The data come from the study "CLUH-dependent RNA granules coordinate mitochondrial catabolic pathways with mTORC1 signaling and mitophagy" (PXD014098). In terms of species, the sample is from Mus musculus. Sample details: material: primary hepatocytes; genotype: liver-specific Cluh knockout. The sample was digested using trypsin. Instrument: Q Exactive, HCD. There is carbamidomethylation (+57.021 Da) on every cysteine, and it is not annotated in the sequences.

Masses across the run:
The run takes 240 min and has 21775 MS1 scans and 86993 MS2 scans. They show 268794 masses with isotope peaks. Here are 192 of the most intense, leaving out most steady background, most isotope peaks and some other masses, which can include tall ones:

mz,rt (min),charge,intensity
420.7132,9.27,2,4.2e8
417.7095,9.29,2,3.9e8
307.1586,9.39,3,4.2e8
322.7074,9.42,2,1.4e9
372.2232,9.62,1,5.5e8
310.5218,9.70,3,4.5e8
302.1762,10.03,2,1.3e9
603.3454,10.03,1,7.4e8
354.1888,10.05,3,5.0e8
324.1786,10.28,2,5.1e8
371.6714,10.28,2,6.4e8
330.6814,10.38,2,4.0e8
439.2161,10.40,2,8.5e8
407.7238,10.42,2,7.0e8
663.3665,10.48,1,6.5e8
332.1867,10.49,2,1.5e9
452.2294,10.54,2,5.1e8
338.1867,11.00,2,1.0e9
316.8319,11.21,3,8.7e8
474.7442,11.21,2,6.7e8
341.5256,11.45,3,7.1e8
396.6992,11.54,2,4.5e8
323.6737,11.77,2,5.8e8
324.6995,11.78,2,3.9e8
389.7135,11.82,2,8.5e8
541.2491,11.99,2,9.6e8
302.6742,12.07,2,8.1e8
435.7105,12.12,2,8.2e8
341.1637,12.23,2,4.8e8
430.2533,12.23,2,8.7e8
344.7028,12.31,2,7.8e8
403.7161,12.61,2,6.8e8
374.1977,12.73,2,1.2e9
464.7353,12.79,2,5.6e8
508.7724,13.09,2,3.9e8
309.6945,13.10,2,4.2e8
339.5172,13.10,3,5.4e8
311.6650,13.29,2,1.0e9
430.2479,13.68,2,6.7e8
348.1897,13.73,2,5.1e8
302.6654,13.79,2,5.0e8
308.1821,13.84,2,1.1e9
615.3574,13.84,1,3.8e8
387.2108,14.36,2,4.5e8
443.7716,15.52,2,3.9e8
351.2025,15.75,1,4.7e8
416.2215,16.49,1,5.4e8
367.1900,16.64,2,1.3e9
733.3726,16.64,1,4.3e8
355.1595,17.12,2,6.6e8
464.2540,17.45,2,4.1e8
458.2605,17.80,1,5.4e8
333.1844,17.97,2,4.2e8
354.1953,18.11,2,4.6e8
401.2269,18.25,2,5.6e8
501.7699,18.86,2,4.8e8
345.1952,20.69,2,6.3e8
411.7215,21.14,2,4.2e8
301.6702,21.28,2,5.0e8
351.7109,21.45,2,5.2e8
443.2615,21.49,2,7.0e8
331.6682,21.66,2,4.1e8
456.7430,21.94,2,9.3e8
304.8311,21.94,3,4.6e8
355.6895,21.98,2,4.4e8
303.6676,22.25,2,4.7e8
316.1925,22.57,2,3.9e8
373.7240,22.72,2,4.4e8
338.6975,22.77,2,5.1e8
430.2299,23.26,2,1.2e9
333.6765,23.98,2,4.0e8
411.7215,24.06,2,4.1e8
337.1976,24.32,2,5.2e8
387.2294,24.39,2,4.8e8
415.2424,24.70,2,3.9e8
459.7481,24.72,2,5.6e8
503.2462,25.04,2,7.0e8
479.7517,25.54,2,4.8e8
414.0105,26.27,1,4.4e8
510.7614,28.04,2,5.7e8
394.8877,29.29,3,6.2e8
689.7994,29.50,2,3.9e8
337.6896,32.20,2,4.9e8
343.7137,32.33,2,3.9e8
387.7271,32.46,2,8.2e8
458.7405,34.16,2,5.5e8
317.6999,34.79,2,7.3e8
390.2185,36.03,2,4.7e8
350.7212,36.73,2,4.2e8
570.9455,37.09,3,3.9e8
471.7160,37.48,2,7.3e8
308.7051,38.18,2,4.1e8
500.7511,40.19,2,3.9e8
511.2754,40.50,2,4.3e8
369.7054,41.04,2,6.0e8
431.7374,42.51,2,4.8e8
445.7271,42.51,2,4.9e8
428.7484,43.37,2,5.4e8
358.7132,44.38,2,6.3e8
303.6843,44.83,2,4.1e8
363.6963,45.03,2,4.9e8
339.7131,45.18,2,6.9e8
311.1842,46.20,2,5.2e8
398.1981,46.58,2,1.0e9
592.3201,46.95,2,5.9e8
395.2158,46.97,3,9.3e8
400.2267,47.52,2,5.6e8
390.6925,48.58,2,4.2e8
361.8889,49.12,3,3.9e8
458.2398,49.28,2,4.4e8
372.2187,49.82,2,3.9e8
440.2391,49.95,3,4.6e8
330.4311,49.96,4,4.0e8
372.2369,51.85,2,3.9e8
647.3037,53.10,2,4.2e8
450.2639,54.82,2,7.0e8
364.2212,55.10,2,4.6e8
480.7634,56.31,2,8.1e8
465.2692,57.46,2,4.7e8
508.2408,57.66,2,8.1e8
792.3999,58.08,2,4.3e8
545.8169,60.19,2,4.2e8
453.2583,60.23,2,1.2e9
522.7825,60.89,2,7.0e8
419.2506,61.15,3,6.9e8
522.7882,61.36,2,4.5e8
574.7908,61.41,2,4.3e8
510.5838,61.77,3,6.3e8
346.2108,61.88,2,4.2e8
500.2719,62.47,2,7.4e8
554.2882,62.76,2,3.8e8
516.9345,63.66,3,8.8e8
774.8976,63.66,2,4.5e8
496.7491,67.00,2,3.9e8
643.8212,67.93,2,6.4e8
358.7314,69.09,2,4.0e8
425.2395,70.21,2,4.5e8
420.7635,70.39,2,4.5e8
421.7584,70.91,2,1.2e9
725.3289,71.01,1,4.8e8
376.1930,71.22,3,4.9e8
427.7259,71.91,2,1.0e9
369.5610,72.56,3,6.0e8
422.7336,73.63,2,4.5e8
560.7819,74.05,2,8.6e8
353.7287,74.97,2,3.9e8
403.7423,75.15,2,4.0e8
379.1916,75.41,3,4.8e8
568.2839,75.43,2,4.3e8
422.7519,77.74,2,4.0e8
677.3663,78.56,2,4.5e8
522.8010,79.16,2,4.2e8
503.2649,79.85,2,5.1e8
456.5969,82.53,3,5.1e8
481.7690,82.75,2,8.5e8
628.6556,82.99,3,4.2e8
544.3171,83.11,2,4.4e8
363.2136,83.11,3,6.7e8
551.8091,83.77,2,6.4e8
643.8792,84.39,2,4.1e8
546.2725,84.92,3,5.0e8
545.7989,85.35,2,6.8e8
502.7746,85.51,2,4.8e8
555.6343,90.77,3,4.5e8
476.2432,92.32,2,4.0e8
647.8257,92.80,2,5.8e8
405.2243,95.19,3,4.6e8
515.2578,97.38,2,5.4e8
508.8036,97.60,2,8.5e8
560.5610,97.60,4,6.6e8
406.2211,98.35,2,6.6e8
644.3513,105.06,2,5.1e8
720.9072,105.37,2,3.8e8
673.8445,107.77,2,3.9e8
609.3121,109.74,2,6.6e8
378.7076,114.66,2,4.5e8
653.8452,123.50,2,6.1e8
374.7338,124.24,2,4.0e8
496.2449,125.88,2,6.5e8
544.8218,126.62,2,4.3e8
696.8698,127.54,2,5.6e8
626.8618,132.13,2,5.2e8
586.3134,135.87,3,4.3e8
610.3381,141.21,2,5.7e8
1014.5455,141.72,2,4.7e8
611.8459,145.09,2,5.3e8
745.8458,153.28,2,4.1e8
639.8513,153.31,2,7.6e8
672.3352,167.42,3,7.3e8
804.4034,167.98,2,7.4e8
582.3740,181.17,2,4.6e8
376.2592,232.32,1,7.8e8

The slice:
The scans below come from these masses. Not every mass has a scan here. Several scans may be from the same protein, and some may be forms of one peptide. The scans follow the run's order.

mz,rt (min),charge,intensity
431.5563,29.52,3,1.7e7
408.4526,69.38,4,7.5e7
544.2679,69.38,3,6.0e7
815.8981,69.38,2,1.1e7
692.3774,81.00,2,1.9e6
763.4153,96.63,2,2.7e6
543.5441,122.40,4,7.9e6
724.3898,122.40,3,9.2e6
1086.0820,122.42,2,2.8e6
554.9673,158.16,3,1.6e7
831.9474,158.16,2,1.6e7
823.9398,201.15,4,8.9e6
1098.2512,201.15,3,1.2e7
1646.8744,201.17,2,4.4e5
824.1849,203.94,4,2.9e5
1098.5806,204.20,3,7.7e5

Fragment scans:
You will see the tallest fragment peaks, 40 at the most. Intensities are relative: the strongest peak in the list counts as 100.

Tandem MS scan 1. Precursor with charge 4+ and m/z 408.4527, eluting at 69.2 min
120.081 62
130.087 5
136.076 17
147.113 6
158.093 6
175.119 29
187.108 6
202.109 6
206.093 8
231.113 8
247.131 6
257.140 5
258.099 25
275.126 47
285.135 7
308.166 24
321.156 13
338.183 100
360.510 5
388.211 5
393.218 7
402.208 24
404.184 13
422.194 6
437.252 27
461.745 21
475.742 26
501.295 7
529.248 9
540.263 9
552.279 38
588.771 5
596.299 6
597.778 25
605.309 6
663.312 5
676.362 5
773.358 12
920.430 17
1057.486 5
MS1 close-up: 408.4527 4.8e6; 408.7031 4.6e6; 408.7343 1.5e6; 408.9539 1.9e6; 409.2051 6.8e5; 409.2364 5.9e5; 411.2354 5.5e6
Peak assignments: 175.119 y1 +R, 338.183 y2 +Y, 437.252 y3 +V, 552.279 y4 +D, 605.309 y9^2+, 275.126 b2 +HH, 422.194 b3 +F, 402.208 b6^2+ +PRQ, 475.742 b7^2+ +F, 540.263 b8^2+ +E, 360.510 b8^3+, 597.778 b9^2+ +D, 158.093 y1-NH3, 321.156 y2-NH3, 663.312 y5-H2O, 596.299 y9-H2O^2+, 404.184 b3-H2O, 588.771 b9-H2O^2+, 247.131 a2, 257.140 internal HF-CO, 285.135 internal HF, 773.358 internal PRQFED, 120.081 Imm-F, 136.076 Imm-Y
Assignment: HHFPRQFEDVYR
Match confidence: near certain

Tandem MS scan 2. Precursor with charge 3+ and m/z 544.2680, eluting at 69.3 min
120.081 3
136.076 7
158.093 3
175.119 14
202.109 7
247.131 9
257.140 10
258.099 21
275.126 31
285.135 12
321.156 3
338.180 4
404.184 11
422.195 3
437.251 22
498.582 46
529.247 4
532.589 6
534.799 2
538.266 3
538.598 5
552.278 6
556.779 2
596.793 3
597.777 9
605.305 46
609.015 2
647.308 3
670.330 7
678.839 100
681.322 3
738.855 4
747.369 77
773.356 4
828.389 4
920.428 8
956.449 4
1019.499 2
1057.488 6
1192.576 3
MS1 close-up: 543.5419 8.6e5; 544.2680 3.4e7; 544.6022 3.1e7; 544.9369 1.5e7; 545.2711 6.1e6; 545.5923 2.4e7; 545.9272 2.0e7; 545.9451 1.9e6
The same neutral mass as scan 1, at another charge and at about the same time. Shared peaks include scan 1's b2, b3, b9^2+, y1, y2, y3, y4 and y9^2+.
Peak assignments: 175.119 y1 +R, 338.180 y2 +Y, 437.251 y3 +V, 552.278 y4 +D, 681.322 y5 +E, 828.389 y6 +F, 956.449 y7 +Q, 556.779 y8^2+ +R, 605.305 y9^2+ +P, 678.839 y10^2+ +F, 747.369 y11^2+ +H, 498.582 y11^3+, 275.126 b2 +HH, 422.195 b3 +F, 597.777 b9^2+, 647.308 b10^2+ +V, 158.093 y1-NH3, 321.156 y2-NH3, 1192.576 y9-NH3, 596.793 y9-NH3^2+, 670.330 y10-NH3^2+, 738.855 y11-NH3^2+, 404.184 b3-H2O, 247.131 a2, 538.266 precursor-H2O^3+, 538.598 precursor-NH3^3+, 257.140 internal HF-CO, 285.135 internal HF, 773.356 internal PRQFED, 120.081 Imm-F, 136.076 Imm-Y
Assignment: HHFPRQFEDVYR
Match confidence: near certain

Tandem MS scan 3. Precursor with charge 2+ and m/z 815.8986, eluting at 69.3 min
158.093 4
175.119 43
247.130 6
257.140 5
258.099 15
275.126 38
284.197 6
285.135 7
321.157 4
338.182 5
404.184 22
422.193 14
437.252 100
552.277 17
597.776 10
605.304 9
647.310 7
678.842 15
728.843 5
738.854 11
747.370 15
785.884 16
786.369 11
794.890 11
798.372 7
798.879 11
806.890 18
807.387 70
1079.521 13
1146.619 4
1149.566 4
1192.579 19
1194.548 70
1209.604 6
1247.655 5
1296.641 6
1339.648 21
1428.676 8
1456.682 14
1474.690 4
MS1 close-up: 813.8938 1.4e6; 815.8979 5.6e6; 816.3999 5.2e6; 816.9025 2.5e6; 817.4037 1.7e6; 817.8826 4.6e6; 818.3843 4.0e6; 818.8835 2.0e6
The same neutral mass as scan 2, in a different charge state and at about the same time. Recurring here: scan 2's b10^2+, y1, y2, y3, y4, y9^2+, y10^2+ and y11^2+.
Peak assignments: 175.119 y1 +R, 338.182 y2 +Y, 437.252 y3 +V, 552.277 y4 +D, 1209.604 y9, 605.304 y9^2+, 678.842 y10^2+ +F, 747.370 y11^2+ +H, 275.126 b2 +HH, 422.193 b3 +F, 1079.521 b8, 1194.548 b9 +D, 597.776 b9^2+, 647.310 b10^2+ +V, 1456.682 b11 +Y, 728.843 b11^2+, 158.093 y1-NH3, 321.157 y2-NH3, 1192.579 y9-NH3, 1339.648 y10-NH3, 738.854 y11-NH3^2+, 404.184 b3-H2O, 247.130 a2, 1428.676 a11, 806.890 precursor-H2O^2+, 807.387 precursor-NH3^2+, 257.140 internal HF-CO, 285.135 internal HF
Assignment: HHFPRQFEDVYR
Match confidence: near certain

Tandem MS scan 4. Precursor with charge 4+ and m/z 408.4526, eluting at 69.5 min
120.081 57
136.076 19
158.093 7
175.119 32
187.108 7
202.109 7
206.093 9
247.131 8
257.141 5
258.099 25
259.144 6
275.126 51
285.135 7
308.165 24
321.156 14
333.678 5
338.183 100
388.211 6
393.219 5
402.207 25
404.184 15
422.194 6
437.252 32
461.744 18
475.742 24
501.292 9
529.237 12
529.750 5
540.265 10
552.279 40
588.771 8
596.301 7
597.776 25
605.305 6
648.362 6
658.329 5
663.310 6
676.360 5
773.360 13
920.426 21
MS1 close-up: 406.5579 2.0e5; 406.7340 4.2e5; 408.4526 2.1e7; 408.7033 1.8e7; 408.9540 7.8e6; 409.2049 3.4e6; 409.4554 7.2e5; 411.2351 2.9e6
The same precursor as scan 1 and at about the same time. The peaks in common include that scan's b7^2+, b8^2+, b9^2+, y1, y2, y3, y4 and y9^2+.
Peak assignments: 175.119 y1 +R, 338.183 y2 +Y, 437.252 y3 +V, 552.279 y4 +D, 605.305 y9^2+, 275.126 b2 +HH, 422.194 b3 +F, 402.207 b6^2+ +PRQ, 475.742 b7^2+ +F, 540.265 b8^2+ +E, 597.776 b9^2+ +D, 158.093 y1-NH3, 321.156 y2-NH3, 663.310 y5-H2O, 596.301 y9-H2O^2+, 404.184 b3-H2O, 658.329 b5-NH3, 588.771 b9-H2O^2+, 247.131 a2, 257.141 internal HF-CO, 285.135 internal HF, 773.360 internal PRQFED, 120.081 Imm-F, 136.076 Imm-Y
Assignment: HHFPRQFEDVYR
Match confidence: near certain

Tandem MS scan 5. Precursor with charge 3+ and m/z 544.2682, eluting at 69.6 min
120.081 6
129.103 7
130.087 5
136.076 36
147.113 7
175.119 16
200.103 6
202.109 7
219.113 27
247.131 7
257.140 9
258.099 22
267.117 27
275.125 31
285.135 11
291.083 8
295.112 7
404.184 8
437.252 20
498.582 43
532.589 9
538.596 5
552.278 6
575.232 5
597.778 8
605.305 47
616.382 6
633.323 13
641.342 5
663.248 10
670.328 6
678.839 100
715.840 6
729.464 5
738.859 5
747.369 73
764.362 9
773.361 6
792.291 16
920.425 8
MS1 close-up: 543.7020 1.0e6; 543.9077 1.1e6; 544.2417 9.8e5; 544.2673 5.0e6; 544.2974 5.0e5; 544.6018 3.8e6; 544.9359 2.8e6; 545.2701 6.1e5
The same neutral mass as scan 3, at another charge and at about the same time. Shared peaks include that scan's b2, b9^2+, y1, y3, y4, y9^2+, y10^2+ and y11^2+.
Peak assignments: 175.119 y1 +R, 437.252 y3 +VY, 552.278 y4 +D, 605.305 y9^2+, 678.839 y10^2+ +F, 747.369 y11^2+ +H, 498.582 y11^3+, 275.125 b2 +HH, 597.778 b9^2+, 670.328 y10-NH3^2+, 738.859 y11-NH3^2+, 404.184 b3-H2O, 247.131 a2, 538.596 precursor-NH3^3+, 257.140 internal HF-CO, 285.135 internal HF, 773.361 internal PRQFED, 120.081 Imm-F, 136.076 Imm-Y
Assignment: HHFPRQFEDVYR
Match confidence: near certain

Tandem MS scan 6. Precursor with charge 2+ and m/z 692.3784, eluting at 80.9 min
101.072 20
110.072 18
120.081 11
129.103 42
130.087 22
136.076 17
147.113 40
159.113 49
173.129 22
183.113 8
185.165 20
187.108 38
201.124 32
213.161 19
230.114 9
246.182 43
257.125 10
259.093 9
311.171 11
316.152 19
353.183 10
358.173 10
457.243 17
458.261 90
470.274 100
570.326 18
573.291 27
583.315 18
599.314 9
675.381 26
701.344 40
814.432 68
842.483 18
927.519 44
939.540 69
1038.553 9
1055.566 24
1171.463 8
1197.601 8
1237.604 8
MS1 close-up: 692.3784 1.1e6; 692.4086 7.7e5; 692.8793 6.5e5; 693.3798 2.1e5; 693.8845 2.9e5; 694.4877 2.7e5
Peak assignments: 147.113 y1 +K, 246.182 y2 +V, 458.261 y4 +PD, 573.291 y5 +D, 701.344 y6 +Q, 814.432 y7 +I, 927.519 y8 +L, 1055.566 y9 +Q, 201.124 b2 +VT, 457.243 b4 +QQ, 570.326 b5 +L, 129.103 y1-H2O, 130.087 y1-NH3, 1038.553 y9-NH3, 583.315 y10-H2O^2+, 183.113 b2-H2O, 311.171 b3-H2O, 173.129 a2, 230.114 internal TQ, 257.125 internal QQ, 358.173 internal TQQ, 101.072 Imm-Q
Assignment: VTQQLIQDPDVK
Match confidence: near certain

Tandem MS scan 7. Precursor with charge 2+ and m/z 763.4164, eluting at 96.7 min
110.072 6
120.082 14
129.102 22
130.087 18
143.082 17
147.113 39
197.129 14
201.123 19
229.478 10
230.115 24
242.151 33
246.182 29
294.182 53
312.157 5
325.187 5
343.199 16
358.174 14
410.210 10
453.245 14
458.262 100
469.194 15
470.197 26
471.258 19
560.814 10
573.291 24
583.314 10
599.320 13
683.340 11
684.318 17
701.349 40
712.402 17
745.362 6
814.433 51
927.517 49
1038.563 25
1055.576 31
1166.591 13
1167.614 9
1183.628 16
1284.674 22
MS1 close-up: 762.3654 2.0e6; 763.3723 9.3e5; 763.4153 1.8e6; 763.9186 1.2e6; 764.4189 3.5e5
Compared with scan 6, the neutral mass is about 142.08 Da heavier. Recurring here: scan 6's y1, y2, y4, y5, y6, y7, y8 and y9. Moved by the same mass: scan 6's b2 to 343.199 (b4 here), b4 to 599.320 (b6 here), b5 to 712.402 (b7 here).
Peak assignments: 147.113 y1 +K, 246.182 y2 +V, 458.262 y4 +PD, 573.291 y5 +D, 701.349 y6 +Q, 814.433 y7 +I, 927.517 y8 +L, 1055.576 y9 +Q, 1183.628 y10 +Q, 1284.674 y11 +T, 143.082 b2 +AA, 242.151 b3 +V, 343.199 b4 +T, 471.258 b5 +Q, 599.320 b6 +Q, 712.402 b7 +L, 129.102 y1-H2O, 130.087 y1-NH3, 683.340 y6-H2O, 684.318 y6-NH3, 583.314 y10-H2O^2+, 325.187 b4-H2O, 453.245 b5-H2O, 201.123 internal VT, 230.115 internal TQ, 312.157 internal PDV, 358.174 internal TQQ
Assignment: AAVTQQLIQDPDVK
Match confidence: near certain

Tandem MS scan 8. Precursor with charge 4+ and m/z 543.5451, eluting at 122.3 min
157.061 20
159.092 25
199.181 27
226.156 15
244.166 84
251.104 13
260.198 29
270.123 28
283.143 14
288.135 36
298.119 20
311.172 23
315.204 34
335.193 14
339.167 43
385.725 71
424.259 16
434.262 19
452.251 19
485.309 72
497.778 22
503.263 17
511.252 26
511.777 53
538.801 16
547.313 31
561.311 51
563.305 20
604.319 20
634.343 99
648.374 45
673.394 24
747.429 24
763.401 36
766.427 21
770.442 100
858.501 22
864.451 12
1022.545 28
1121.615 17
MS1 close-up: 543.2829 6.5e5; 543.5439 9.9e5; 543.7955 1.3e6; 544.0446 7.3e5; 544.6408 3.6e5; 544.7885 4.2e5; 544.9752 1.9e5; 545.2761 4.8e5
Peak assignments: 244.166 y2 +PK, 315.204 y3 +A, 485.309 y5 +GL, 648.374 y6 +Y, 763.401 y7 +D, 864.451 y8 +T, 288.135 b2 +WT, 1022.545 b9, 511.777 b9^2+, 1121.615 b10 +V, 561.311 b10^2+, 226.156 y2-H2O, 270.123 b2-H2O, 503.263 b9-NH3^2+, 159.092 Imm-W
Assignment: WTAHKLDAVVVSTDYGLAPK
Match confidence: very likely

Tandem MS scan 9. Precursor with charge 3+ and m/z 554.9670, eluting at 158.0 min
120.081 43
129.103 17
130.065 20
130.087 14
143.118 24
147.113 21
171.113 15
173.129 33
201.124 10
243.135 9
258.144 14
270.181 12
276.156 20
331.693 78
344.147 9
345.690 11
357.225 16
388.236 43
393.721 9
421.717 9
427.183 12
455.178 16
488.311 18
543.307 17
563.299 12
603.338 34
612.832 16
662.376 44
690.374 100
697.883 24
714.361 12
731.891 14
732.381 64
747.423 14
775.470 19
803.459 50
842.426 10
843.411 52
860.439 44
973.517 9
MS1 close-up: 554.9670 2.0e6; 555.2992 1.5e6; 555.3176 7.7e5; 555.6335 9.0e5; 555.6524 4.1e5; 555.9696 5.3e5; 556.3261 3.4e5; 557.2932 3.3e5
Peak assignments: 147.113 y1 +K, 276.156 y2 +E, 488.311 y4 +VL, 603.338 y5 +D, 732.381 y6 +E, 860.439 y7 +Q, 973.517 y8 +L, 731.891 y11^2+ +RWF, 201.124 b2 +SL, 357.225 b3 +R, 543.307 b4 +W, 690.374 b5 +F, 345.690 b5^2+, 803.459 b6 +L, 129.103 y1-H2O, 130.087 y1-NH3, 258.144 y2-H2O, 842.426 y7-H2O, 843.411 y7-NH3, 421.717 y7-H2O^2+, 393.721 b6-NH3^2+, 173.129 a2, 662.376 a5, 243.135 internal LE, 344.147 internal EDV, 120.081 Imm-F
Assignment: SLRWFLQEDVLEK
Match confidence: near certain

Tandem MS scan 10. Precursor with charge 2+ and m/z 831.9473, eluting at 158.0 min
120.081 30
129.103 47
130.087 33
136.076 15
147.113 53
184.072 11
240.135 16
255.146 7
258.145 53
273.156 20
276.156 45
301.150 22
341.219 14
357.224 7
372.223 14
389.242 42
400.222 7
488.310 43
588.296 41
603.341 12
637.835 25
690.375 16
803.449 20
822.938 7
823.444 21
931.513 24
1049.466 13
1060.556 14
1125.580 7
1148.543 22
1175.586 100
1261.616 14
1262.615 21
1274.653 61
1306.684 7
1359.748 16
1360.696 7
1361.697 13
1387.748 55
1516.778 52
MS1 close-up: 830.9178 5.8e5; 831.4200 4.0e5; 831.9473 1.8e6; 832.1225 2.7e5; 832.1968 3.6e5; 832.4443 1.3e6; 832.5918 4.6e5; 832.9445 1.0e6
Same neutral mass as scan 9, in a different charge state and at about the same time. The peaks in common include that scan's b3, b5, b6, y1, y2, y4 and y5.
Peak assignments: 147.113 y1 +K, 276.156 y2 +E, 389.242 y3 +L, 488.310 y4 +V, 603.341 y5 +D, 1306.684 y10, 357.224 b3 +SLR, 690.375 b5 +WF, 803.449 b6 +L, 931.513 b7 +Q, 1060.556 b8 +E, 1175.586 b9 +D, 588.296 b9^2+, 1274.653 b10 +V, 637.835 b10^2+, 1387.748 b11 +L, 1516.778 b12 +E, 129.103 y1-H2O, 130.087 y1-NH3, 258.145 y2-H2O, 1359.748 a11, 822.938 precursor-H2O^2+, 823.444 precursor-NH3^2+, 120.081 Imm-F
Assignment: SLRWFLQEDVLEK
Match confidence: near certain

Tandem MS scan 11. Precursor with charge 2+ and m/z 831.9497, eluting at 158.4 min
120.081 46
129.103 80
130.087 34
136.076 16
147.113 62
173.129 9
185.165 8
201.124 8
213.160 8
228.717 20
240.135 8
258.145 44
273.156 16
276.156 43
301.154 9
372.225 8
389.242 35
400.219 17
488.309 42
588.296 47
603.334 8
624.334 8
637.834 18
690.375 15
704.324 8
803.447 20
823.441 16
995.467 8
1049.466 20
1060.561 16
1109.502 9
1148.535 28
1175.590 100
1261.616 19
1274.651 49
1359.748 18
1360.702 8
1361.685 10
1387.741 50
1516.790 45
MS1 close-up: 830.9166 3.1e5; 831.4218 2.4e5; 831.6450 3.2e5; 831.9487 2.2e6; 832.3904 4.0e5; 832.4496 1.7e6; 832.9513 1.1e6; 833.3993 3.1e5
Same precursor as scan 10 and at about the same time. Recurring here: that scan's b10^2+, b11, b12, y1, y2, y3, y4 and y5.
Peak assignments: 147.113 y1 +K, 276.156 y2 +E, 389.242 y3 +L, 488.309 y4 +V, 603.334 y5 +D, 201.124 b2 +SL, 690.375 b5 +RWF, 803.447 b6 +L, 1060.561 b8 +QE, 1175.590 b9 +D, 588.296 b9^2+, 1274.651 b10 +V, 637.834 b10^2+, 1387.741 b11 +L, 1516.790 b12 +E, 129.103 y1-H2O, 130.087 y1-NH3, 258.145 y2-H2O, 173.129 a2, 1359.748 a11, 823.441 precursor-NH3^2+, 185.165 internal VL-CO, 213.160 internal VL, 120.081 Imm-F
Assignment: SLRWFLQEDVLEK
Match confidence: near certain

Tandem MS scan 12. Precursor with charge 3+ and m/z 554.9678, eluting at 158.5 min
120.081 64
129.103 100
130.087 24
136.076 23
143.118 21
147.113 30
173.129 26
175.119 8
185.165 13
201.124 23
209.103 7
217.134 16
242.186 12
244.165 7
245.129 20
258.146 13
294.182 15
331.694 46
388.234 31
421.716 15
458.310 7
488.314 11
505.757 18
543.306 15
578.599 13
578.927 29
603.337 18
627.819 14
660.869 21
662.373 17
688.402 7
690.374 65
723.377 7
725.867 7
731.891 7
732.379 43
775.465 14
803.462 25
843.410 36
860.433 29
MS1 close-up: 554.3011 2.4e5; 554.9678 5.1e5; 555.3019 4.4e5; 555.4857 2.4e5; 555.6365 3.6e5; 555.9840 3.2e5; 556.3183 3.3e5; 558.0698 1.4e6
The same neutral mass as scan 10, in a different charge state and at about the same time. Shared peaks include that scan's b5, b6, y1, y4 and y5.
Peak assignments: 147.113 y1 +K, 488.314 y4 +VLE, 603.337 y5 +D, 732.379 y6 +E, 860.433 y7 +Q, 731.891 y11^2+, 201.124 b2 +SL, 543.306 b4 +RW, 690.374 b5 +F, 803.462 b6 +L, 129.103 y1-H2O, 130.087 y1-NH3, 258.146 y2-H2O, 843.410 y7-NH3, 421.716 y7-H2O^2+, 723.377 y11-NH3^2+, 173.129 a2, 775.465 a6, 120.081 Imm-F
Assignment: SLRWFLQEDVLEK
Match confidence: near certain

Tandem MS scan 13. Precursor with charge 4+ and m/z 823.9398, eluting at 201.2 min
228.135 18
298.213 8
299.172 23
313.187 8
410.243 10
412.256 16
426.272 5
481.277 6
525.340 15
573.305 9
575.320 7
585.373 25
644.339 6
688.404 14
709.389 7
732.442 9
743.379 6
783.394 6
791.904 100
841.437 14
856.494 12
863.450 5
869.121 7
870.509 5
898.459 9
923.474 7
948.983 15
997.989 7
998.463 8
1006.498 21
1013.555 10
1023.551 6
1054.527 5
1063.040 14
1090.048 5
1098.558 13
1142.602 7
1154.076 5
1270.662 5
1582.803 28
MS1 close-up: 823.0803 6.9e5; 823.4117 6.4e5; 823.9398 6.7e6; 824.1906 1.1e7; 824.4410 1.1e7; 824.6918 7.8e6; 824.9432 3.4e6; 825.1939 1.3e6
Peak assignments: 585.373 y5, 732.442 y6 +F, 1013.555 y9 +GSH, 1142.602 y10 +E, 1270.662 y11 +Q, 743.379 y13^2+ +SQ, 1582.803 y14 +P, 791.904 y14^2+, 841.437 y15^2+ +V, 898.459 y16^2+ +N, 948.983 y17^2+ +T, 1006.498 y18^2+ +D, 1063.040 y19^2+ +L, 1098.558 y20^2+ +A, 869.121 y24^3+, 923.474 y25^3+ +Y, 228.135 b2 +VQ, 299.172 b3 +A, 412.256 b4 +L, 525.340 b5 +I, 688.404 b6 +Y, 856.494 b8 +PA, 783.394 y14-NH3^2+, 997.989 y18-NH3^2+, 1054.527 y19-NH3^2+, 1090.048 y20-NH3^2+, 1154.076 y21-NH3^2+, 298.213 internal ALI, 313.187 internal QAL, 410.243 internal PALQ, 426.272 internal QALI, 481.277 internal PALQA
Assignment: VQALIYPALQALDTNVPSQQEGSHFPVLTR
Match confidence: near certain

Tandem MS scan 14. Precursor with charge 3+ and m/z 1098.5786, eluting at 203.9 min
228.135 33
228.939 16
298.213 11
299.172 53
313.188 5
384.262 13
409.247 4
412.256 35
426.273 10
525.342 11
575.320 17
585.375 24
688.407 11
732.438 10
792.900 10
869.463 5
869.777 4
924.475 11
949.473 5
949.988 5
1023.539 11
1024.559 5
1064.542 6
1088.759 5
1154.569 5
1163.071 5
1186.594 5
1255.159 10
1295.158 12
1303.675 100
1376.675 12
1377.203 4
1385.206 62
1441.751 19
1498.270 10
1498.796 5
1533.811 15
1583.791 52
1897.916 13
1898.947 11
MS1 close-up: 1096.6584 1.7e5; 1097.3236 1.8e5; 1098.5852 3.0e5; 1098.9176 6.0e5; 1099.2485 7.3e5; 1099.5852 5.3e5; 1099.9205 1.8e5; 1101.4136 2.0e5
Peak assignments: 585.375 y5, 732.438 y6 +F, 1583.791 y14, 1897.916 y17 +TNV, 949.473 y17^2+, 1163.071 y21^2+, 1255.159 y23^2+ +AL, 1303.675 y24^2+ +P, 1385.206 y25^2+ +Y, 1441.751 y26^2+ +I, 1498.270 y27^2+ +L, 1533.811 y28^2+ +A, 228.135 b2 +VQ, 299.172 b3 +A, 412.256 b4 +L, 525.342 b5 +I, 688.407 b6 +Y, 1154.569 y21-NH3^2+, 1295.158 y24-NH3^2+, 1376.675 y25-NH3^2+, 384.262 a4, 298.213 internal ALI, 313.188 internal QAL, 426.273 internal QALI
Assignment: VQALIYPALQALDTNVPSQQ(deam)EGSHFPVLTR
Match confidence: toss-up
Next best: VQALIYPALQALDTNVPSQ(deam)QEGSHFPVLTR, toss-up
Positional isomers that this scan does not fully resolve.

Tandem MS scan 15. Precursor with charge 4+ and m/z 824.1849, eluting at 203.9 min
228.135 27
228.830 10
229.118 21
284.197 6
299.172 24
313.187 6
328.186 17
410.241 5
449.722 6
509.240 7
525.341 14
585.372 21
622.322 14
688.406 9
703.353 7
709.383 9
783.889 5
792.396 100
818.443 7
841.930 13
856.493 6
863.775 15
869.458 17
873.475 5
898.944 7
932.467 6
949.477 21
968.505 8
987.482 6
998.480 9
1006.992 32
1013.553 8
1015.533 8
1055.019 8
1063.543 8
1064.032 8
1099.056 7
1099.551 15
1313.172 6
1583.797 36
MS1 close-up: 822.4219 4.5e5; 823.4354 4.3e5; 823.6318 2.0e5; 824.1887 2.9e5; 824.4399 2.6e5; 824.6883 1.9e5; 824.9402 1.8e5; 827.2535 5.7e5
Peak assignments: 585.372 y5, 1013.553 y9, 1583.797 y14, 792.396 y14^2+, 841.930 y15^2+ +V, 898.944 y16^2+ +N, 949.477 y17^2+ +T, 1006.992 y18^2+ +D, 1063.543 y19^2+ +L, 1099.056 y20^2+ +A, 869.458 y24^3+, 228.135 b2 +VQ, 299.172 b3 +A, 525.341 b5 +LI, 688.406 b6 +Y, 856.493 b8 +PA, 783.889 y14-NH3^2+, 998.480 y18-NH3^2+, 1055.019 y19-NH3^2+, 229.118 internal LD, 313.187 internal QAL, 410.241 internal PALQ, 1099.551 y20^2+ 13C
Assignment: VQALIYPALQALDTNVPSQQ(deam)EGSHFPVLTR
Match confidence: toss-up
Next best: VQALIYPALQALDTNVPSQ(deam)QEGSHFPVLTR, toss-up
Positional isomers that this scan does not fully resolve.

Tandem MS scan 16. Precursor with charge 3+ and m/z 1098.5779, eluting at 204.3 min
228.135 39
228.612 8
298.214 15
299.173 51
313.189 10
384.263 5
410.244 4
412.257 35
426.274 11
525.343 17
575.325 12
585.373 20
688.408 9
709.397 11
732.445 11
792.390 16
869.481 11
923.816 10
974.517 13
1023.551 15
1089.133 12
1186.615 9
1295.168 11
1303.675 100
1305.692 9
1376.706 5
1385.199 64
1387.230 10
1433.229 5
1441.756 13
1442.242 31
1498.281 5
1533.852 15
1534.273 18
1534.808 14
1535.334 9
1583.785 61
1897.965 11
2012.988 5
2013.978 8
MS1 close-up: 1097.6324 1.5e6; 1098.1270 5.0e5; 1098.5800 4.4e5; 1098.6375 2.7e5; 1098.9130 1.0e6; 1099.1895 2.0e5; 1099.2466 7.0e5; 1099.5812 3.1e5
Peak assignments: 585.373 y5, 732.445 y6 +F, 1583.785 y14, 792.390 y14^2+, 1897.965 y17 +TNV, 2012.988 y18 +D, 1303.675 y24^2+, 1385.199 y25^2+ +Y, 1441.756 y26^2+ +I, 1498.281 y27^2+ +L, 228.135 b2 +VQ, 299.173 b3 +A, 412.257 b4 +L, 525.343 b5 +I, 688.408 b6 +Y, 1295.168 y24-NH3^2+, 1376.706 y25-NH3^2+, 1433.229 y26-NH3^2+, 384.263 a4, 298.214 internal ALI, 313.189 internal QAL, 410.244 internal PALQ, 426.274 internal QALI, 2013.978 y18 13C
Assignment: VQALIYPALQALDTNVPSQQ(deam)EGSHFPVLTR
Match confidence: toss-up
Next best: VQALIYPALQALDTNVPSQ(deam)QEGSHFPVLTR, toss-up
Positional isomers that this scan does not fully resolve.

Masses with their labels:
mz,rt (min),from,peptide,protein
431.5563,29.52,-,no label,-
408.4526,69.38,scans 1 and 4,HHFPRQFEDVYR,Aadac
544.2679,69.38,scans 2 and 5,HHFPRQFEDVYR,Aadac
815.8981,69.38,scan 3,HHFPRQFEDVYR,Aadac
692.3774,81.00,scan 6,VTQQLIQDPDVK,Aadac
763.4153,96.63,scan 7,AAVTQQLIQDPDVK,Aadac
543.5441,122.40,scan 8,WTAHKLDAVVVSTDYGLAPK,Aadac
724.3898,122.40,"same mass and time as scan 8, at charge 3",WTAHKLDAVVVSTDYGLAPK,Aadac
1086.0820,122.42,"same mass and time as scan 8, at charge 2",WTAHKLDAVVVSTDYGLAPK,Aadac
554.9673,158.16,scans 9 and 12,SLRWFLQEDVLEK,Aadac
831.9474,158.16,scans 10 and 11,SLRWFLQEDVLEK,Aadac
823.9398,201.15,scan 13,VQALIYPALQALDTNVPSQQEGSHFPVLTR,Aadac
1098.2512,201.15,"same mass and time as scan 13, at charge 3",VQALIYPALQALDTNVPSQQEGSHFPVLTR,Aadac
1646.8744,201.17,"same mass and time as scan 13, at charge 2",VQALIYPALQALDTNVPSQQEGSHFPVLTR,Aadac
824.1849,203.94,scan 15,VQALIYPALQALDTNVPSQQ(deam)EGSHFPVLTR (site uncertain),Aadac
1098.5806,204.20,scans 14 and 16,VQALIYPALQALDTNVPSQQ(deam)EGSHFPVLTR (site uncertain),Aadac

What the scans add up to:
- Scans 1, 2, 3, 4, 5, 6, 7, 8, 9, 10, 11, 12, 13, 14, 15 and 16: 6 peptides of Arylacetamide deacetylase (Aadac, Q99PG0). These scans cover residues 130-174, 195-208 and 213-242 of its 398 residues.